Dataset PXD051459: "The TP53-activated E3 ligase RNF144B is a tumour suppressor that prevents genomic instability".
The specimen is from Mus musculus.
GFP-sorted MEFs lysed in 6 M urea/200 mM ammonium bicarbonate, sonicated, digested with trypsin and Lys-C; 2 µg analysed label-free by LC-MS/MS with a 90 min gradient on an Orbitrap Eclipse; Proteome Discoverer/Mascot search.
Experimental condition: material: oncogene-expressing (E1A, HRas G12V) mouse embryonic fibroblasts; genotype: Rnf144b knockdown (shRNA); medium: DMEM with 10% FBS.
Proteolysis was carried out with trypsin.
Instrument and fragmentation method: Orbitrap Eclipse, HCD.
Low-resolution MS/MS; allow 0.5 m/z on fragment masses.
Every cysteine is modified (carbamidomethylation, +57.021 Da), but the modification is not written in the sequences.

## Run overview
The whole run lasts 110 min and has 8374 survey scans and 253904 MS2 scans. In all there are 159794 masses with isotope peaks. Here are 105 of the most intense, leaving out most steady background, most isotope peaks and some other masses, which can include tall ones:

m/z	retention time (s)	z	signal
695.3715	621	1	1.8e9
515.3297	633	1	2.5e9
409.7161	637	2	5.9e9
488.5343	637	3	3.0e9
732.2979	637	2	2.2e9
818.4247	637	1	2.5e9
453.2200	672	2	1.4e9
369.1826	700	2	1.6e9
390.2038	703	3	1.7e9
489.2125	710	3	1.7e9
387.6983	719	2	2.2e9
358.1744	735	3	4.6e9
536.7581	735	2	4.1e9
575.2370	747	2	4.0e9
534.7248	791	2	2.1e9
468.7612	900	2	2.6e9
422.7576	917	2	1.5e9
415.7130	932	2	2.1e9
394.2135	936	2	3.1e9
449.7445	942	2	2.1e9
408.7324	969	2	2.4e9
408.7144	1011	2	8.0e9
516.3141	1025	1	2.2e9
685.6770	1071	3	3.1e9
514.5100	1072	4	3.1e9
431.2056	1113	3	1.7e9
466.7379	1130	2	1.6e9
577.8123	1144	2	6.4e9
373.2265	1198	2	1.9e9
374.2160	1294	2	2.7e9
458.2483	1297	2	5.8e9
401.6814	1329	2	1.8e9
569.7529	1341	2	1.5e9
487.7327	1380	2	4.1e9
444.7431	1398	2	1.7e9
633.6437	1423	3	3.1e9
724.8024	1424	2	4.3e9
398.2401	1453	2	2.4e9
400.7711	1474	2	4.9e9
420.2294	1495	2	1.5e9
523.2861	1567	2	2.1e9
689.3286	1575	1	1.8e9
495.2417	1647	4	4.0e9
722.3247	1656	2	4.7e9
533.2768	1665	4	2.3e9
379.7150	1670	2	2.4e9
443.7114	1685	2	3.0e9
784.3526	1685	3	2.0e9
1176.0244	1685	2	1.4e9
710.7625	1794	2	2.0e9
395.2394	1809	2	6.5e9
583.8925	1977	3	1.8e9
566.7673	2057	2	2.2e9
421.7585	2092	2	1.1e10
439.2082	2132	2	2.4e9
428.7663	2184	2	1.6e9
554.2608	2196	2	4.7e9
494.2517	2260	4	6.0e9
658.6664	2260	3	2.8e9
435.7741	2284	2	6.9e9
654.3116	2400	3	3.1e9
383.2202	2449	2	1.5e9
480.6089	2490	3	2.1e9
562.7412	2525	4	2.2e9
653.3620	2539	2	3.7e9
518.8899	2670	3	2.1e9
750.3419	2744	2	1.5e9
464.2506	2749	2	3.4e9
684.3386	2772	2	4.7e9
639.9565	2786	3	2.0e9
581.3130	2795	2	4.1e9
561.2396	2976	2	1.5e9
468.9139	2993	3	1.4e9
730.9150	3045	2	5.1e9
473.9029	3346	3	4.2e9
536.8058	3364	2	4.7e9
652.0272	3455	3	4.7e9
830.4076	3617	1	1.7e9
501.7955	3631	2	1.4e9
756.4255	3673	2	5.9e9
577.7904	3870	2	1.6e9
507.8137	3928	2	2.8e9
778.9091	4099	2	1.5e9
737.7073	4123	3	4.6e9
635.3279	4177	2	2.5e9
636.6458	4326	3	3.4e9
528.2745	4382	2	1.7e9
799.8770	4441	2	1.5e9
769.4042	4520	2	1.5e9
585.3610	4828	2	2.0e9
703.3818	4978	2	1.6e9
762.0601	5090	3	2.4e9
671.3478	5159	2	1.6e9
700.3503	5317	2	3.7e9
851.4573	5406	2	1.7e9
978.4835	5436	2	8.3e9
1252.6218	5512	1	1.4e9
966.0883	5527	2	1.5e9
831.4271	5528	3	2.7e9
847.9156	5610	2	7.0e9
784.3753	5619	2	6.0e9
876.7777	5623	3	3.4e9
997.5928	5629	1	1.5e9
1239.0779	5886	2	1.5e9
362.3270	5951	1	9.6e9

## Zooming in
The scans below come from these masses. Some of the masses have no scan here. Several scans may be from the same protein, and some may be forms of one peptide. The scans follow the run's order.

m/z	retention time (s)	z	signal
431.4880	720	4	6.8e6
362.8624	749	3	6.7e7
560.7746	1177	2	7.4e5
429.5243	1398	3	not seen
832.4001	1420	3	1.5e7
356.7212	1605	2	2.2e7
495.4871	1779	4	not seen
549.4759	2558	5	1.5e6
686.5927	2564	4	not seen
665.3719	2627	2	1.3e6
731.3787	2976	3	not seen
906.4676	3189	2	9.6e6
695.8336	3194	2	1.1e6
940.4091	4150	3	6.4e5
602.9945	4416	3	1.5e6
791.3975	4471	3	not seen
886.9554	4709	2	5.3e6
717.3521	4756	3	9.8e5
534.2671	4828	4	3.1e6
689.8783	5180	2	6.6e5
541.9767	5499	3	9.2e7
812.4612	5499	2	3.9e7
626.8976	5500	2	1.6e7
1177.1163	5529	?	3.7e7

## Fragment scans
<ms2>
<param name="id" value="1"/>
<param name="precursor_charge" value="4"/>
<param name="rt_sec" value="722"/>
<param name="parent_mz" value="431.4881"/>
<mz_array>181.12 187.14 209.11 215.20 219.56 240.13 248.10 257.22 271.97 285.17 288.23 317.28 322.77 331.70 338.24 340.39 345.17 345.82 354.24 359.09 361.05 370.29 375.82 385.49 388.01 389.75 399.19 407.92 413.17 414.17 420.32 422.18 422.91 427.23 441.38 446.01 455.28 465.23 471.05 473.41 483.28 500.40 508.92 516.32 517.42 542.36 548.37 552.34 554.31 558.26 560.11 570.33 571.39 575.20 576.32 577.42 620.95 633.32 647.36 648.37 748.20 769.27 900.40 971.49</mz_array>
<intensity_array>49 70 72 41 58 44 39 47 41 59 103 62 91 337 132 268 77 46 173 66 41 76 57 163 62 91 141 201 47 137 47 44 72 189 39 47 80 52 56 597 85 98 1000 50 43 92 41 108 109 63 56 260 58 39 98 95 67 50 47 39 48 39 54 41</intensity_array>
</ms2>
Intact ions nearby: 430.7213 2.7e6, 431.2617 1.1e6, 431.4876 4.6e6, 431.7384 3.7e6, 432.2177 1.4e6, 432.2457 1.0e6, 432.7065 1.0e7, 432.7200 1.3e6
Proposed sequence: GQPMVHGALSVALSSIR
Est. probability: 0.80
Runners-up: something unlisted (confidence 0.20)
Annotation:
| m/z | ion |
|---|---|
| 288.23 | y2 |
| 473.41 | y9^2 |
| 508.92 | y10^2 |
| 414.17 | b4 |
| 354.24 | b7^2 |
| 389.75 | b8^2 |
| 407.92 | y8-18^2 |
| 633.32 | b6-17 |
| 427.23 | p-18^4 |

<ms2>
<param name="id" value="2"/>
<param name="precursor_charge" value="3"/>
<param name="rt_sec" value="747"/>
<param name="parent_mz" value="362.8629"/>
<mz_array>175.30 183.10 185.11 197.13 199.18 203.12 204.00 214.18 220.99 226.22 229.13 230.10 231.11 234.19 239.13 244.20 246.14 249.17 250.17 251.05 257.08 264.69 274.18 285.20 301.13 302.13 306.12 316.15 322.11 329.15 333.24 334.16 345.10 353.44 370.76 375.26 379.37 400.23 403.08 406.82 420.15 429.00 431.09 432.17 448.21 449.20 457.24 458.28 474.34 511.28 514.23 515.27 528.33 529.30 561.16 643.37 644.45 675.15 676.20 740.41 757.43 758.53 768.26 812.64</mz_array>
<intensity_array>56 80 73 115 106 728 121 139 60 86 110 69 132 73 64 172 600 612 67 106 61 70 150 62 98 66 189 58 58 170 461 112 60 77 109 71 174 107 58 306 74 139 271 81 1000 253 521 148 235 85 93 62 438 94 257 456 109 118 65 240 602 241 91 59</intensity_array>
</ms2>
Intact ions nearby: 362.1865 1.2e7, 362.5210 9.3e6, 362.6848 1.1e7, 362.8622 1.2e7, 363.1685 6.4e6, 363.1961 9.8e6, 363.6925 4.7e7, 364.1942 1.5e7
Proposed sequence: none found

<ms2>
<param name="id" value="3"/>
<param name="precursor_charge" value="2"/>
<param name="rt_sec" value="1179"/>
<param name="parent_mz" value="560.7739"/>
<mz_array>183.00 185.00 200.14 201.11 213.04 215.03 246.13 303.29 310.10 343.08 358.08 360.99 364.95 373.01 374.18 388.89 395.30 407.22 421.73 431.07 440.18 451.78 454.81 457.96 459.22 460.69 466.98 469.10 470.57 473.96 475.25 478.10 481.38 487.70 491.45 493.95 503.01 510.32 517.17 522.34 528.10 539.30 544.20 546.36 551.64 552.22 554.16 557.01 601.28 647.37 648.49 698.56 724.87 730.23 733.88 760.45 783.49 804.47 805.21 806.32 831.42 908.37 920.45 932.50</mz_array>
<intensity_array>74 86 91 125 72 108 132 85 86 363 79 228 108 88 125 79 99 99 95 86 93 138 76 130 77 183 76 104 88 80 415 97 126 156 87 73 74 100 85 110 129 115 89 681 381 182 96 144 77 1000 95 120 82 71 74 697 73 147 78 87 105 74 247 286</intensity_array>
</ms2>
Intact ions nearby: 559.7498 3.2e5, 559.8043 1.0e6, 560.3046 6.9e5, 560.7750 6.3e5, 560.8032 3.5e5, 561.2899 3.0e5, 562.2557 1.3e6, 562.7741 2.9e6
Proposed sequence: EACLTATAQR
Est. probability: 0.99
Annotation:
| m/z | ion |
|---|---|
| 303.29 | y2 |
| 374.18 | y3 |
| 475.25 | y4 |
| 546.36 | y5 |
| 647.37 | y6 |
| 760.45 | y7 |
| 920.45 | y8 |
| 460.69 | y8^2 |
| 201.11 | b2 |
| 360.99 | b3 |
| 183.00 | b2-18 |
| 343.08 | b3-18 |
| 551.64 | p-18^2 |
| 648.49 | y6 iso1 |

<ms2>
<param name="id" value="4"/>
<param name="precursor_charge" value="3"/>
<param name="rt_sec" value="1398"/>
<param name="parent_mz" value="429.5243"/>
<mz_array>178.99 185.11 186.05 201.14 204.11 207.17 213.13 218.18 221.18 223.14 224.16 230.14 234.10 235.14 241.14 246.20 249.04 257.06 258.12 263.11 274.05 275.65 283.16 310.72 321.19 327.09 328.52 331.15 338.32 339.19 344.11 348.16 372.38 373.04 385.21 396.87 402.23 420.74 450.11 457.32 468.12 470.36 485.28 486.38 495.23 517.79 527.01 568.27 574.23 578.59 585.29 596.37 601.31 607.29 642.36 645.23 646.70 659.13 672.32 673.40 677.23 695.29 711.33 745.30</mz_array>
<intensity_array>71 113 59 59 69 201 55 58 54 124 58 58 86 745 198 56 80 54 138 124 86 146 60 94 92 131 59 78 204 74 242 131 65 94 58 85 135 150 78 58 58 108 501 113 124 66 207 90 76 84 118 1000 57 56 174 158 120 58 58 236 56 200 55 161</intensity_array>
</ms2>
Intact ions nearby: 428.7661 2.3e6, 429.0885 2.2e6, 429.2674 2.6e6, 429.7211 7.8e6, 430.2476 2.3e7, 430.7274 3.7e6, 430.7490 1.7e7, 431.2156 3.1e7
Proposed sequence: TRPDGN[Deamidated]CFYR
Est. probability: 0.95
Annotation:
| m/z | ion |
|---|---|
| 338.32 | y2 |
| 485.28 | y3 |
| 645.23 | y4 |
| 258.12 | b2 |
| 470.36 | b4 |
| 642.36 | b6 |
| 321.19 | y2-17 |
| 241.14 | b2-17 |
| 230.14 | a2 |
| 486.38 | y3 iso1 |

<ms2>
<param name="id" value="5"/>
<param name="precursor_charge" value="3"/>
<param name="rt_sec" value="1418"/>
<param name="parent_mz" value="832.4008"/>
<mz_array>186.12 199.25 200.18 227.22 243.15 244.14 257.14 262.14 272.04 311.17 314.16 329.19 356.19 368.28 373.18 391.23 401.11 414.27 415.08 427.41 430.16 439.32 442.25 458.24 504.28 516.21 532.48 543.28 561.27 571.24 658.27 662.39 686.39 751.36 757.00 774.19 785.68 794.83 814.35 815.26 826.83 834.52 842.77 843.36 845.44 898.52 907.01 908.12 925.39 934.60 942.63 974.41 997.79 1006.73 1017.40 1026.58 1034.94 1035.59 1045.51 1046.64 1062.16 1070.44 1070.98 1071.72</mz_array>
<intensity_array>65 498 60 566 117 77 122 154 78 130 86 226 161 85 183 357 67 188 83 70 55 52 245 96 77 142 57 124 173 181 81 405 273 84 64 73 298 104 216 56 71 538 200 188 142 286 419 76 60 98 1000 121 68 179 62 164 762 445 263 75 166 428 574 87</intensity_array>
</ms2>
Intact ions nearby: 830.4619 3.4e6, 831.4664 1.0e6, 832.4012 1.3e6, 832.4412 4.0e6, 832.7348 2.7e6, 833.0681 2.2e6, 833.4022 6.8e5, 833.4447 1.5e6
Proposed sequence: LLEAGQAQDTQASHAEANQQQTR
Est. probability: 0.99
Annotation:
| m/z | ion |
|---|---|
| 532.48 | y4 |
| 774.19 | y6 |
| 845.44 | y7 |
| 974.41 | y8 |
| 1045.51 | y9 |
| 785.68 | y14^2 |
| 842.77 | y15^2 |
| 907.01 | y16^2 |
| 942.63 | y17^2 |
| 1006.73 | y18^2 |
| 1034.94 | y19^2 |
| 1070.98 | y20^2 |
| 794.83 | y22^3 |
| 227.22 | b2 |
| 356.19 | b3 |
| 427.41 | b4 |
| 199.25 | a2 |

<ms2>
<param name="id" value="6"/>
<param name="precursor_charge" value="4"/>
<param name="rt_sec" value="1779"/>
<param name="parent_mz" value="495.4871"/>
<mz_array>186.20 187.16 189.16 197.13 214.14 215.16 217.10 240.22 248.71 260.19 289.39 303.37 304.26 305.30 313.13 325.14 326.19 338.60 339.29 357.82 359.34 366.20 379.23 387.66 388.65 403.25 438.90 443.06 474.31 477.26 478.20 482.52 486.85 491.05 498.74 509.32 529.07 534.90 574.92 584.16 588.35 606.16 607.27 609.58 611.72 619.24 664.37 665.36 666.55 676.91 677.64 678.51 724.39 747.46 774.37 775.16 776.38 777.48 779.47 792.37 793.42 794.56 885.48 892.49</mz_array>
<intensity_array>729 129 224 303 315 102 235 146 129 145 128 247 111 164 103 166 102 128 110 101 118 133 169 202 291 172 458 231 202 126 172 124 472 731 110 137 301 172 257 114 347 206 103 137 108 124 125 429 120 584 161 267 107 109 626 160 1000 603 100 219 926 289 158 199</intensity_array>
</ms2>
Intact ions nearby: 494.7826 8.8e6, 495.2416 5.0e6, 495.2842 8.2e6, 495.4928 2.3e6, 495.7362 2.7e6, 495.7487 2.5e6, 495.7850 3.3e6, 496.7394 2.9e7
Proposed sequence: QQTQ[Deamidated]HAVEGDCDIHVLK
Est. probability: 0.45
Runners-up: Q[Deamidated]QTQHAVEGDCDIHVLK (confidence 0.25); QQ[Deamidated]TQHAVEGDCDIHVLK (confidence 0.20)
The peaks do not settle the modification site.
Annotation for the leading candidate:
| m/z | ion |
|---|---|
| 260.19 | y2 |
| 359.34 | y3 |
| 609.58 | y5 |
| 724.39 | y6 |
| 529.07 | y9^2 |
| 678.51 | y12^2 |
| 776.38 | b7-18 |
| 676.91 | b12-18^2 |
| 777.48 | b7-18 iso1 |

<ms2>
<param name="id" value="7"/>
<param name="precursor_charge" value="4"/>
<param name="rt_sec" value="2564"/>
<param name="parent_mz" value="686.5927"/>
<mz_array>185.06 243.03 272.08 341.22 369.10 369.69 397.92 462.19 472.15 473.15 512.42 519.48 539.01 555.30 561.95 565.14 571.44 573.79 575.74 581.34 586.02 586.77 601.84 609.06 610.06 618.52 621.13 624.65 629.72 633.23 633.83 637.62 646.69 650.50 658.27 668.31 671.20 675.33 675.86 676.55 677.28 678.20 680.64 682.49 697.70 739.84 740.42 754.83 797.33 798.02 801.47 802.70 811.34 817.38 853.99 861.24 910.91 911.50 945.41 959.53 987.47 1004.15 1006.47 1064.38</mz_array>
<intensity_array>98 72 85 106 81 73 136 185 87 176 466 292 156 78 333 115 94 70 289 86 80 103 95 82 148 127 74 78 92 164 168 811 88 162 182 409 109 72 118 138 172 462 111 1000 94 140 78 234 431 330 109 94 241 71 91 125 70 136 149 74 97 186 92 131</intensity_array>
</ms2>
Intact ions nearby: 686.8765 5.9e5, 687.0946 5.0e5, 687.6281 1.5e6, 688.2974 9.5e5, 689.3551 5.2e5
Proposed sequence: AREDHQGENLDENLVPVAAAEGRPR
Est. probability: 0.99
Annotation:
| m/z | ion |
|---|---|
| 272.08 | y2 |
| 243.03 | y4^2 |
| 512.42 | y10^2 |
| 561.95 | y11^2 |
| 618.52 | y12^2 |
| 675.86 | y13^2 |
| 739.84 | y14^2 |
| 797.33 | y15^2 |
| 853.99 | y16^2 |
| 910.91 | y17^2 |
| 1004.15 | y19^2 |
| 472.15 | b4 |
| 369.10 | b6^2 |
| 397.92 | b7^2 |
| 462.19 | b8^2 |
| 519.48 | b9^2 |
| 575.74 | b10^2 |
| 633.23 | b11^2 |
| 697.70 | b12^2 |
| 754.83 | b13^2 |
| 811.34 | b14^2 |
| 861.24 | b15^2 |
| 668.31 | y6-17 |
| 1006.47 | y10-17 |
| 682.49 | p-18^4 |

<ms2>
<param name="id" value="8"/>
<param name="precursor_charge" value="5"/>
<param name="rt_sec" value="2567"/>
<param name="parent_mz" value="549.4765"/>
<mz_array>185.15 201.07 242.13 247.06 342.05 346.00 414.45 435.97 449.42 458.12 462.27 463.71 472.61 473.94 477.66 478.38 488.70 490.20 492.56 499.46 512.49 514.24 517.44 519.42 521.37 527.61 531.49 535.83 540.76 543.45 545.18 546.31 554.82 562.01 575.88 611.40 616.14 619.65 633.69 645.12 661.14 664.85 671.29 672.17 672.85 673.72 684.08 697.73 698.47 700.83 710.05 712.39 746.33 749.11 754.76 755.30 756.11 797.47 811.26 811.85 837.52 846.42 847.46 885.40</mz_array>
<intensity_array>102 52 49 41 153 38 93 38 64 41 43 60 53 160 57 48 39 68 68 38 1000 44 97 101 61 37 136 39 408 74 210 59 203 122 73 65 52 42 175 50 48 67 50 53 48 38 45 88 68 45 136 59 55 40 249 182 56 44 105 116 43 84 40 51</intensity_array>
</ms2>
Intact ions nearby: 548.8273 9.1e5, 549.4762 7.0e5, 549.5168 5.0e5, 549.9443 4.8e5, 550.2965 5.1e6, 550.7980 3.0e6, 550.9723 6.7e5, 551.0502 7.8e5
The same neutral mass as scan 7, in a different charge state and at about the same time. The peaks in common include that scan's b9^2, b12^2, b13^2, y10^2, y11^2 and y15^2.
Proposed sequence: AREDHQGENLDENLVPVAAAEGRPR
Est. probability: 0.99
Annotation:
| m/z | ion |
|---|---|
| 414.45 | y8^2 |
| 512.49 | y10^2 |
| 562.01 | y11^2 |
| 797.47 | y15^2 |
| 519.42 | b9^2 |
| 697.73 | b12^2 |
| 754.76 | b13^2 |
| 811.85 | b14^2 |
| 633.69 | b11^2 or b17-18^3 |

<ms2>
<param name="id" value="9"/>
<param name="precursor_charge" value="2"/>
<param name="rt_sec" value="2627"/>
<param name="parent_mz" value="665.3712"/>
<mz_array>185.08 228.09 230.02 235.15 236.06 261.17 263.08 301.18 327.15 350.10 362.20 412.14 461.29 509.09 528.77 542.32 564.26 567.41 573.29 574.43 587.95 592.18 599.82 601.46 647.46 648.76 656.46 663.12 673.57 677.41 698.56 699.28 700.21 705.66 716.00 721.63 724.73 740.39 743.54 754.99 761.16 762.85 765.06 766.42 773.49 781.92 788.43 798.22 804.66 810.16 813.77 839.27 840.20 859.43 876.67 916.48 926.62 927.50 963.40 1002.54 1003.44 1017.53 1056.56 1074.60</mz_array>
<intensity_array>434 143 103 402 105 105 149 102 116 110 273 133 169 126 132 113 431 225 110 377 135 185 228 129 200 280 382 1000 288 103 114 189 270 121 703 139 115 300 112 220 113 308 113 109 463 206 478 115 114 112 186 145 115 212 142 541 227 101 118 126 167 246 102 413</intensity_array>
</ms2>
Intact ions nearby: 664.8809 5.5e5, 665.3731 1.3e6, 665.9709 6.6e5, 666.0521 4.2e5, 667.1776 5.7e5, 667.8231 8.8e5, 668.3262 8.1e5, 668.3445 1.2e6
Proposed sequence: AIAGTGAN[Deamidated]VIVTGGK
Est. probability: 0.98
Annotation:
| m/z | ion |
|---|---|
| 261.17 | y3 |
| 362.20 | y4 |
| 461.29 | y5 |
| 574.43 | y6 |
| 788.43 | y8 |
| 859.43 | y9 |
| 916.48 | y10 |
| 1017.53 | y11 |
| 1074.60 | y12 |
| 573.29 | y13^2 |
| 185.08 | b2 |
| 542.32 | b7 |
| 1056.56 | y12-18 |
| 228.09 | a3 |
| 656.46 | p-18^2 |

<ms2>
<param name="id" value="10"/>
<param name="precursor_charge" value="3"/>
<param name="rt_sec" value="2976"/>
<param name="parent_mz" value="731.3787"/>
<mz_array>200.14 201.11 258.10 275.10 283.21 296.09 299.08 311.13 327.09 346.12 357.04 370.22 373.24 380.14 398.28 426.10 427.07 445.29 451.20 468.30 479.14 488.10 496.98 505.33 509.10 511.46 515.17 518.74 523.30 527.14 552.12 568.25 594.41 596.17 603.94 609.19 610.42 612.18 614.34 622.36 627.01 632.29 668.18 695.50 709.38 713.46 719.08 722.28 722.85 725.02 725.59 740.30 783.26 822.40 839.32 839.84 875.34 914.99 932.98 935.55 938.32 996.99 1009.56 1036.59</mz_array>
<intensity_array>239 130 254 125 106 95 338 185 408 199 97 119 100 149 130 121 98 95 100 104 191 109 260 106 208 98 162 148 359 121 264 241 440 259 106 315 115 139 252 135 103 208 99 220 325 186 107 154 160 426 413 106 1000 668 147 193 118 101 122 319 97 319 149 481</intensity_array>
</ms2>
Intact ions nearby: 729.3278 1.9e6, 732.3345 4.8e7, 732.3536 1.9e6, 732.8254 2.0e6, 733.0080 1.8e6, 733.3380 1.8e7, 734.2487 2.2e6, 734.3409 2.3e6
Proposed sequence: Q[Deamidated]AGASVLPVETEAQEHVVAQK
Est. probability: 0.40
Runners-up: QAGASVLPVETEAQ[Deamidated]EHVVAQK (confidence 0.15); something unlisted (confidence 0.45)
The peaks do not settle the modification site.
Annotation for the leading candidate:
| m/z | ion |
|---|---|
| 275.10 | y2 |
| 346.12 | y3 |
| 445.29 | y4 |
| 938.32 | y8 |
| 1009.56 | y9 |
| 505.33 | y9^2 |
| 783.26 | y14^2 |
| 839.32 | y15^2 |
| 996.99 | y19^2 |
| 515.17 | b6 |
| 311.13 | b4-18 |

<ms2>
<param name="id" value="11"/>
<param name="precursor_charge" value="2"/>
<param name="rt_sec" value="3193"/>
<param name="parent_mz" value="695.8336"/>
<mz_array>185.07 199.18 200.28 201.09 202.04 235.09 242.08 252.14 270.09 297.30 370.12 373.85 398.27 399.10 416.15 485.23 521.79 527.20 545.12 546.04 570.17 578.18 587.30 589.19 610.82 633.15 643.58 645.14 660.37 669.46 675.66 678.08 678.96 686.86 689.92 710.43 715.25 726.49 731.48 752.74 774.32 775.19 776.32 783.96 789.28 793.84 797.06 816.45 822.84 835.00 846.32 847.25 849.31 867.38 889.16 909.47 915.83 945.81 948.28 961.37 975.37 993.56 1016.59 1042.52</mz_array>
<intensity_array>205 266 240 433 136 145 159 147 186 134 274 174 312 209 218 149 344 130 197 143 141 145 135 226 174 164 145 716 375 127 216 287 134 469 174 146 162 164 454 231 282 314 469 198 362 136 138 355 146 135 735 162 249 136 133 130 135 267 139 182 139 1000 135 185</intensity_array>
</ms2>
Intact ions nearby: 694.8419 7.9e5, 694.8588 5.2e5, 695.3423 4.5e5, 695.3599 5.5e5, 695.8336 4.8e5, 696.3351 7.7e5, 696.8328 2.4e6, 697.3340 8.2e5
Proposed sequence: TPAQFDADELRGA
Est. probability: 0.99
Annotation:
| m/z | ion |
|---|---|
| 660.37 | y6 |
| 731.48 | y7 |
| 846.32 | y8 |
| 993.56 | y9 |
| 199.18 | b2 |
| 270.09 | b3 |
| 398.27 | b4 |
| 975.37 | b9 |
| 252.14 | b3-18 |
| 686.86 | p-18^2 |
| 847.25 | y8 iso1 |

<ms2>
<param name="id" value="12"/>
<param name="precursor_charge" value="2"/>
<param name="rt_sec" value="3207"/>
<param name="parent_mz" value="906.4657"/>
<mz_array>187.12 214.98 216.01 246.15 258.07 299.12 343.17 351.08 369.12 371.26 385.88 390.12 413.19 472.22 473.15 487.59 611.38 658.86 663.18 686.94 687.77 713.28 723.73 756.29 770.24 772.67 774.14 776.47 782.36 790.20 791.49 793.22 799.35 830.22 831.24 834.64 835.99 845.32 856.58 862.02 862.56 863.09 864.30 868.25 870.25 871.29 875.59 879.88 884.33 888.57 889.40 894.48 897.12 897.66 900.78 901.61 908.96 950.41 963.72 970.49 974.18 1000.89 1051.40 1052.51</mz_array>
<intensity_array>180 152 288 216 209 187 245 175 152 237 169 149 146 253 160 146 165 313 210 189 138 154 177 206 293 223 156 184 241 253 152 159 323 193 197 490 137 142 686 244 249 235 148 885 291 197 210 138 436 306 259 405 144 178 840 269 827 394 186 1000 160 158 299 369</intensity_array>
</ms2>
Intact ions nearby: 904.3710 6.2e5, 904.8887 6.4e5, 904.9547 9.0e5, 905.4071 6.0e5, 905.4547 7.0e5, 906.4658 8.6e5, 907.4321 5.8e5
Proposed sequence: TLQEQLENGPNTQLAR
Est. probability: 0.85
Runners-up: something unlisted (confidence 0.15)
Annotation:
| m/z | ion |
|---|---|
| 246.15 | y2 |
| 799.35 | y7 |
| 856.58 | y8 |
| 970.49 | y9 |
| 214.98 | b2 |
| 343.17 | b3 |
| 472.22 | b4 |
| 713.28 | b6 |
| 782.36 | y7-17 |
| 187.12 | a2 |
| 897.66 | p-18^2 |

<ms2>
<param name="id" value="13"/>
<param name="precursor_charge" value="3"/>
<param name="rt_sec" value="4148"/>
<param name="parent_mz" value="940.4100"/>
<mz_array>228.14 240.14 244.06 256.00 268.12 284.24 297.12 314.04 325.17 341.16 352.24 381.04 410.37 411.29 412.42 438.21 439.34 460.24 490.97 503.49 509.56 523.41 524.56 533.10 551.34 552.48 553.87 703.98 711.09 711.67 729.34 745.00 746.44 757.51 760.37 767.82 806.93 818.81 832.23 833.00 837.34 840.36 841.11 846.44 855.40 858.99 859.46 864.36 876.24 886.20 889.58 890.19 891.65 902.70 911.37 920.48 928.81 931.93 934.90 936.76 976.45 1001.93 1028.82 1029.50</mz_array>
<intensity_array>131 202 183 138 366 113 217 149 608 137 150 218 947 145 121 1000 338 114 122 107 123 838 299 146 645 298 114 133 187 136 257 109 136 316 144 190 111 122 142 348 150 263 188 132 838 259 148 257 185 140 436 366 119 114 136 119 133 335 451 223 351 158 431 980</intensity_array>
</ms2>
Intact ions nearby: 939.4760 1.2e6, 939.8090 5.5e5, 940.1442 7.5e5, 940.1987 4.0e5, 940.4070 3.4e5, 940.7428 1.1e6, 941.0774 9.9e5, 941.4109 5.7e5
Proposed sequence: PGLGLLPDYDDEEEEEEEGGGEERR
Est. probability: 0.99
Annotation:
| m/z | ion |
|---|---|
| 460.24 | y3 |
| 352.24 | y6^2 |
| 760.37 | y7 |
| 767.82 | y13^2 |
| 832.23 | y14^2 |
| 890.19 | y15^2 |
| 1028.82 | y17^2 |
| 268.12 | b3 |
| 325.17 | b4 |
| 438.21 | b5 |
| 551.34 | b6 |
| 837.34 | b15^2 |
| 240.14 | a3 |
| 439.34 | b5 iso1 |
| 552.48 | b6 iso1 |

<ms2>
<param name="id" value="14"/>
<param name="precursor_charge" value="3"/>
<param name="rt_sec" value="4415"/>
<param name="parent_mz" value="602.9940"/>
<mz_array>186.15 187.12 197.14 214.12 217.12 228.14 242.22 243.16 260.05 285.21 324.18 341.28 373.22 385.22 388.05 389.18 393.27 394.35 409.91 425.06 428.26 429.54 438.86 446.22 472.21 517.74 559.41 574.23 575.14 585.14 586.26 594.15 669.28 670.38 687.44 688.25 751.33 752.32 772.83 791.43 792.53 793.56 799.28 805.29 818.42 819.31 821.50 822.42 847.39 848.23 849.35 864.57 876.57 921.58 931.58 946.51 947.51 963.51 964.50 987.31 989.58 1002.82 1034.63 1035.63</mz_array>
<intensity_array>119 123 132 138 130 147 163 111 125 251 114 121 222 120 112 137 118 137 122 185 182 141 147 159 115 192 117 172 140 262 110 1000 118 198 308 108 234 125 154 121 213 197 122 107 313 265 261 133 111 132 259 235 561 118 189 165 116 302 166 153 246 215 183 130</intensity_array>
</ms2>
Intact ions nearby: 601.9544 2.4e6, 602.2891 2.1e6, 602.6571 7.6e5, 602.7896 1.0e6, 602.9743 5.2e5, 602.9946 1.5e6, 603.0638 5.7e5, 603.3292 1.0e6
Proposed sequence: LQGHPNSAALMIQWLK
Est. probability: 0.99
Annotation:
| m/z | ion |
|---|---|
| 260.05 | y2 |
| 446.22 | y3 |
| 574.23 | y4 |
| 687.44 | y5 |
| 818.42 | y6 |
| 409.91 | y6^2 |
| 931.58 | y7 |
| 847.39 | y15^2 |
| 242.22 | b2 |
| 324.18 | b6^2 |
| 805.29 | b8 |
| 876.57 | b9 |
| 438.86 | b9^2 |
| 989.58 | b10 |
| 428.26 | y3-18 |
| 670.38 | y5-17 |
| 214.12 | a2 |
| 688.25 | y5 iso1 |

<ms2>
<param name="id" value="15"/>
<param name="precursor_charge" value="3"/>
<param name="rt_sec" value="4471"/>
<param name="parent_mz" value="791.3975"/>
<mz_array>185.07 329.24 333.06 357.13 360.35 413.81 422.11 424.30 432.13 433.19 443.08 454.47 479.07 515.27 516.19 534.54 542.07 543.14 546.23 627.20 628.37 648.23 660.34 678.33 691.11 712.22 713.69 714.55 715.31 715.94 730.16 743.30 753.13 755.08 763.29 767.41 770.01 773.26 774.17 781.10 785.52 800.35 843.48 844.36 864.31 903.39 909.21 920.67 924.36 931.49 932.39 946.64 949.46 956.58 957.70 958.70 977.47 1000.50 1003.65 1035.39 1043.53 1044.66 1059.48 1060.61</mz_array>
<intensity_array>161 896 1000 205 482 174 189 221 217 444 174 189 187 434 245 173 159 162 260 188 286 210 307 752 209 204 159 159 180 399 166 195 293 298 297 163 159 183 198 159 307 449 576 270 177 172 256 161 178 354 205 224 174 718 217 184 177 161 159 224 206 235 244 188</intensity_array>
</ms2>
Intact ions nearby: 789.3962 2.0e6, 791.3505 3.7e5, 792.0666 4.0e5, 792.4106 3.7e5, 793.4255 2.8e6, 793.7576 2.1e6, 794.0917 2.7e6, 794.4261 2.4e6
Proposed sequence: RETAGQSLLQQTQMGDIWPGR
Est. probability: 0.99
Annotation:
| m/z | ion |
|---|---|
| 329.24 | y3 |
| 628.37 | y5 |
| 743.30 | y6 |
| 800.35 | y7 |
| 931.49 | y8 |
| 1059.48 | y9 |
| 843.48 | b8 |
| 956.58 | b9 |
| 479.07 | b9^2 |
| 543.14 | b10^2 |
| 515.27 | y4 or b5 |
| 920.67 | b17-18^2 or y16-18^2 |
| 785.52 | p-18^3 |
| 844.36 | b8 iso1 |
| 932.39 | y8 iso1 |
| 957.70 | b9 iso1 |
| 1060.61 | y9 iso1 |

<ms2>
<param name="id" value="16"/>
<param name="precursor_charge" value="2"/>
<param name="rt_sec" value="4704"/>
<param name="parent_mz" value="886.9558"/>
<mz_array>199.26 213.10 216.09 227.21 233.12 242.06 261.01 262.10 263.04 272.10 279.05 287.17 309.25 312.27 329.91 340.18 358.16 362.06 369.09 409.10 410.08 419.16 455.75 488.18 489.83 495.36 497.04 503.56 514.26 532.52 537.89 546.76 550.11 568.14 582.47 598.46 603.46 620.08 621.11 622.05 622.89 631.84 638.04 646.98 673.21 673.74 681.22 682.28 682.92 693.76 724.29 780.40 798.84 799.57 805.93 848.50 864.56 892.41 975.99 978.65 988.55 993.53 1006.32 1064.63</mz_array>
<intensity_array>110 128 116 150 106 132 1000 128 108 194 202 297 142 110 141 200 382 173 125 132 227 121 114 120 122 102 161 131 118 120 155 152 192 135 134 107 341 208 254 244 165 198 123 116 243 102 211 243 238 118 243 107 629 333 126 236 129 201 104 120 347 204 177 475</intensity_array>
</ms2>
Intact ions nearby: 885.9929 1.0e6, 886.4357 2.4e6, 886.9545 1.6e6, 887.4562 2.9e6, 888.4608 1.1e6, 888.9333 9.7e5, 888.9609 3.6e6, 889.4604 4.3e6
Proposed sequence: AASGAPLRPATVLGTMEM
Est. probability: 0.99
Annotation:
| m/z | ion |
|---|---|
| 279.05 | y2 |
| 410.08 | y3 |
| 568.14 | y5 |
| 681.22 | y6 |
| 780.40 | y7 |
| 287.17 | b4 |
| 358.16 | b5 |
| 724.29 | b8 |
| 892.41 | b10 |
| 993.53 | b11 |
| 261.01 | y2-18 |
| 340.18 | b5-18 |
| 550.11 | y5-18 or b7-18 |
| 603.46 | y11^2 or b13^2 |

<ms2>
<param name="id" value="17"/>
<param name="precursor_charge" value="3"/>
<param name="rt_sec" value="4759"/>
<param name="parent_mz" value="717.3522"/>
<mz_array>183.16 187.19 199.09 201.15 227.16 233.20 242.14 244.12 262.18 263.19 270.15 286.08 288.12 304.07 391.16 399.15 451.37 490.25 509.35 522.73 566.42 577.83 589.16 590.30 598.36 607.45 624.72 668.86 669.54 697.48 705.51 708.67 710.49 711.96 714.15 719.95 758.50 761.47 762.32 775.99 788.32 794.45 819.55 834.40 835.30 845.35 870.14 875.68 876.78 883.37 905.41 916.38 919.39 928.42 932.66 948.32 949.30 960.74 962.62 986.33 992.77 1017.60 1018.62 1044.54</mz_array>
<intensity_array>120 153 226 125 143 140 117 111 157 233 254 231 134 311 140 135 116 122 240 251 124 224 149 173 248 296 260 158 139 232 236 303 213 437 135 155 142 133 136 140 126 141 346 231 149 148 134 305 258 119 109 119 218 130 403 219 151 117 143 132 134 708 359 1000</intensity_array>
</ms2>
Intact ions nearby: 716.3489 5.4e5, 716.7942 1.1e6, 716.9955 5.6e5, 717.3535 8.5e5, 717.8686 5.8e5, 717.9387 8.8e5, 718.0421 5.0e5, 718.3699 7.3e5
Proposed sequence: LITDHHWNNAGDLM[Oxidation]DLIR
Est. probability: 0.85
Runners-up: something unlisted (confidence 0.15)
Annotation:
| m/z | ion |
|---|---|
| 288.12 | y2 |
| 948.32 | y8 |
| 962.62 | y16^2 |
| 227.16 | b2 |
| 1017.60 | b8 |
| 509.35 | b8^2 |
| 566.42 | b9^2 |
| 875.68 | b15^2 |
| 270.15 | y2-18 |
| 199.09 | a2 |
| 949.30 | y8 iso1 |
| 1018.62 | b8 iso1 |

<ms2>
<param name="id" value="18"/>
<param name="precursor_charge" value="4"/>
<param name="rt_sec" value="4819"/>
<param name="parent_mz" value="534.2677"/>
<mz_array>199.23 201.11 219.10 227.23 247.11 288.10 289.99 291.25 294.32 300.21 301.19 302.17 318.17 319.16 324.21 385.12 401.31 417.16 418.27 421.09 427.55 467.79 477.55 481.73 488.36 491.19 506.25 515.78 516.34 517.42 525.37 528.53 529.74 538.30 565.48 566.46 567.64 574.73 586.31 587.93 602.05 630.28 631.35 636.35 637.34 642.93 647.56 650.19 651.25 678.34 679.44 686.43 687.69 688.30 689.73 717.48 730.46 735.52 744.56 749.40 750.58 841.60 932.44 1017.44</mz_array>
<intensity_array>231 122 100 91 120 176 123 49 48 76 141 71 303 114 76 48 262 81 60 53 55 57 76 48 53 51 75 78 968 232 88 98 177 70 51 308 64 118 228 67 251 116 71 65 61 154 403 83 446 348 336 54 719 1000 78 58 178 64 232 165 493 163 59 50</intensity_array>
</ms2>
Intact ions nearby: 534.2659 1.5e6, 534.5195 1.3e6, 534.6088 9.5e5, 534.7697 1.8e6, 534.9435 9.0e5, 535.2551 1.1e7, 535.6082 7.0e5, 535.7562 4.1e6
Compared with scan 17, this peptide measures about 15.99 Da lighter. The peaks in common include scan 17's b2, b8, b9^2 and y2. Shifted by that mass: scan 17's y8 to 932.44.
Proposed sequence: LITDHHWNNAGDLMDLIR
Est. probability: 0.99
Annotation:
| m/z | ion |
|---|---|
| 288.10 | y2 |
| 401.31 | y3 |
| 201.11 | y3^2 |
| 516.34 | y4 |
| 647.56 | y5 |
| 324.21 | y5^2 |
| 932.44 | y8 |
| 227.23 | b2 |
| 717.48 | b6 |
| 1017.44 | b8 |
| 566.46 | b9^2 |
| 602.05 | b10^2 |
| 688.30 | b12^2 |
| 744.56 | b13^2 |
| 199.23 | a2 |
| 300.21 | a3 |
| 630.28 | b11^2 or y5-17 |
| 529.74 | p-18^4 |
| 517.42 | y4 iso1 |

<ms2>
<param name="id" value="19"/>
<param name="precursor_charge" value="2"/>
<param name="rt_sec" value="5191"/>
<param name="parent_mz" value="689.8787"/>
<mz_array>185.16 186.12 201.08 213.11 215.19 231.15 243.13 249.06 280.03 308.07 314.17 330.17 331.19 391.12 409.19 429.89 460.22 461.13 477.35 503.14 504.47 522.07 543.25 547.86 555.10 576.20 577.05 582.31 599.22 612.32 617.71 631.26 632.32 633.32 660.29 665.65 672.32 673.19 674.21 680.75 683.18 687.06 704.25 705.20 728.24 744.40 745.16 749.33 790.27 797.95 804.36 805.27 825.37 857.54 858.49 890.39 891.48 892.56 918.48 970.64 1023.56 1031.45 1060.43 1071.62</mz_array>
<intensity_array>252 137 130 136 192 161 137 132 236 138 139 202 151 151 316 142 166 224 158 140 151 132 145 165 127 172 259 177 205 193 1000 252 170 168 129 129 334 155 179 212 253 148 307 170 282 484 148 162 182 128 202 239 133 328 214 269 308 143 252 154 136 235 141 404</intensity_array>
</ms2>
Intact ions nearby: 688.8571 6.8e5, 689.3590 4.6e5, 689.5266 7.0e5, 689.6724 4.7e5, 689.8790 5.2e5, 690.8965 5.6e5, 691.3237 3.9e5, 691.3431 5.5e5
Proposed sequence: CFTLILQSLQR
Est. probability: 0.99
Annotation:
| m/z | ion |
|---|---|
| 503.14 | y4 |
| 631.26 | y5 |
| 744.40 | y6 |
| 857.54 | y7 |
| 970.64 | y8 |
| 1071.62 | y9 |
| 308.07 | b2 |
| 409.19 | b3 |
| 522.07 | b4 |
| 391.12 | b3-18 |
| 280.03 | a2 |
| 680.75 | p-18^2 |
| 858.49 | y7 iso1 |

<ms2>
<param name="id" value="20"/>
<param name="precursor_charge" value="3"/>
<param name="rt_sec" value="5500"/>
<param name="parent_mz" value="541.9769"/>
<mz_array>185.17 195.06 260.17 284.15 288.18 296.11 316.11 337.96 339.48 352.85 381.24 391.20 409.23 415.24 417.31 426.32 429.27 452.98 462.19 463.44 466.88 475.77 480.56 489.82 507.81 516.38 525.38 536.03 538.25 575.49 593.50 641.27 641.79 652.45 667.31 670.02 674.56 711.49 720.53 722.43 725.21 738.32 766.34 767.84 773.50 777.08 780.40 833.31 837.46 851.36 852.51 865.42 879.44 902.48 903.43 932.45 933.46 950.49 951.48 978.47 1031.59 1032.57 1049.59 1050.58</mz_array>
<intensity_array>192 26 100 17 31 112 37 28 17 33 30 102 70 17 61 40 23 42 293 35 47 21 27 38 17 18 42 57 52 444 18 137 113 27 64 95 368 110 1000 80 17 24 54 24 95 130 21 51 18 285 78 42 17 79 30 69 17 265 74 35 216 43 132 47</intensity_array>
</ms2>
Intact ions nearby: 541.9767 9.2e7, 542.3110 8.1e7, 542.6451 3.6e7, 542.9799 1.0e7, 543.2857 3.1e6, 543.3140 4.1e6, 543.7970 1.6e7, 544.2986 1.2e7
Proposed sequence: ALTGHLEEVVLAMLK
Est. probability: 0.99
Annotation:
| m/z | ion |
|---|---|
| 260.17 | y2 |
| 391.20 | y3 |
| 462.19 | y4 |
| 575.49 | y5 |
| 674.56 | y6 |
| 773.50 | y7 |
| 902.48 | y8 |
| 1031.59 | y9 |
| 641.27 | y11^2 |
| 670.02 | y12^2 |
| 720.53 | y13^2 |
| 777.08 | y14^2 |
| 185.17 | b2 |
| 722.43 | b7 |
| 851.36 | b8 |
| 426.32 | b8^2 |
| 950.49 | b9 |
| 475.77 | b9^2 |
| 1049.59 | b10 |
| 525.38 | b10^2 |
| 711.49 | y13-18^2 |
| 932.45 | b9-18 |
| 852.51 | b8 iso1 |
| 903.43 | y8 iso1 |
| 933.46 | b9-18 iso1 |
| 951.48 | b9 iso1 |
| 1032.57 | y9 iso1 |
| 1050.58 | b10 iso1 |

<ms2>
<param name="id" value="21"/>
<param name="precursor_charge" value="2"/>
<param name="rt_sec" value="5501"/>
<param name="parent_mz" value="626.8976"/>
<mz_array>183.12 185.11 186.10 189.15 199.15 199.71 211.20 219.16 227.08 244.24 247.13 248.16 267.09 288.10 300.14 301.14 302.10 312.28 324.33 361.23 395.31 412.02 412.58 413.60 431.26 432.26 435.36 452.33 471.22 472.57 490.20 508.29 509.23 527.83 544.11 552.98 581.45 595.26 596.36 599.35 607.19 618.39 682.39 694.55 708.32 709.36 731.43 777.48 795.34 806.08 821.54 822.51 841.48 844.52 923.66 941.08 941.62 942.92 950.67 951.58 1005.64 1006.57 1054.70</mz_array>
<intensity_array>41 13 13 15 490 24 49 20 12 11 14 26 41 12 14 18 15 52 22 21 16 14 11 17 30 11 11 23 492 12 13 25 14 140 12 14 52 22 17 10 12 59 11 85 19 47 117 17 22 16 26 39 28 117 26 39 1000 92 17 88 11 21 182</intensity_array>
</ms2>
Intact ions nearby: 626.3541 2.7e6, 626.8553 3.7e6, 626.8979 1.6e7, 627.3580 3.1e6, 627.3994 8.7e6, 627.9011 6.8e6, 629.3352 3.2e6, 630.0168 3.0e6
Proposed sequence: VVIPLLQELTK
Est. probability: 0.99
Annotation:
| m/z | ion |
|---|---|
| 248.16 | y2 |
| 361.23 | y3 |
| 731.43 | y6 |
| 844.52 | y7 |
| 941.62 | y8 |
| 471.22 | y8^2 |
| 1054.70 | y9 |
| 527.83 | y9^2 |
| 199.15 | b2 |
| 312.28 | b3 |
| 923.66 | y8-18 |

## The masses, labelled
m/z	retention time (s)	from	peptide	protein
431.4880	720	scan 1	GQPMVHGALSVALSSIR (uncertain)	Ptpn23, if the peptide is right
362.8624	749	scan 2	unknown	-
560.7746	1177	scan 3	EACLTATAQR	Dcaf5
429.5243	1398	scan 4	TRPDGN[Deamidated]CFYR	Otub1
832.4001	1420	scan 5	LLEAGQAQDTQASHAEANQQQTR	Rrbp1
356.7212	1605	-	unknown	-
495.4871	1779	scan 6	QQTQ[Deamidated]HAVEGDCDIHVLK (site uncertain)	AHSG of Bos taurus, a contaminant
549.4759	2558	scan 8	AREDHQGENLDENLVPVAAAEGRPR	Amfr
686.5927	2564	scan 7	AREDHQGENLDENLVPVAAAEGRPR	Amfr
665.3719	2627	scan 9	AIAGTGAN[Deamidated]VIVTGGK	Cct8
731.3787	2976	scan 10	Q[Deamidated]AGASVLPVETEAQEHVVAQK (only a guess)	Epb41l2, if the peptide is right
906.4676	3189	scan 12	TLQEQLENGPNTQLAR	Rrbp1
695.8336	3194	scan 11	TPAQFDADELRGA	Anxa1
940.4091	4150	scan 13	PGLGLLPDYDDEEEEEEEGGGEERR	Znf830
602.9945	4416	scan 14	LQGHPNSAALMIQWLK	Wdr43
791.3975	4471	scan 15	RETAGQSLLQQTQMGDIWPGR	Sytl4
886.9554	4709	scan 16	AASGAPLRPATVLGTMEM	Akr7a2
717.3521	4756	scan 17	LITDHHWNNAGDLM[Oxidation]DLIR	Eif2b2
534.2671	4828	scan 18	LITDHHWNNAGDLMDLIR	Eif2b2
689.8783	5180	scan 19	CFTLILQSLQR	Zwilch
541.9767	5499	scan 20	ALTGHLEEVVLAMLK	Anxa1
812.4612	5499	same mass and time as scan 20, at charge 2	ALTGHLEEVVLAMLK	Anxa1
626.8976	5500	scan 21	VVIPLLQELTK	Wdr43
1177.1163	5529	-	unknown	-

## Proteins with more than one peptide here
- Scans 5 and 12: 2 peptides of Ribosome-binding protein 1 (Rrbp1, Q99PL5). These scans cover residues 985-1000 and 1166-1188 of its 1605 residues.
- Scans 11 and 20: 2 peptides of Annexin A1 (Anxa1, P10107). These scans cover residues 99-126 of its 346 residues.
- Scans 14 and 21: 2 peptides of WD repeat-containing protein 43 (Wdr43, Q6ZQL4). These scans cover residues 499-509 and 511-526 of its 677 residues.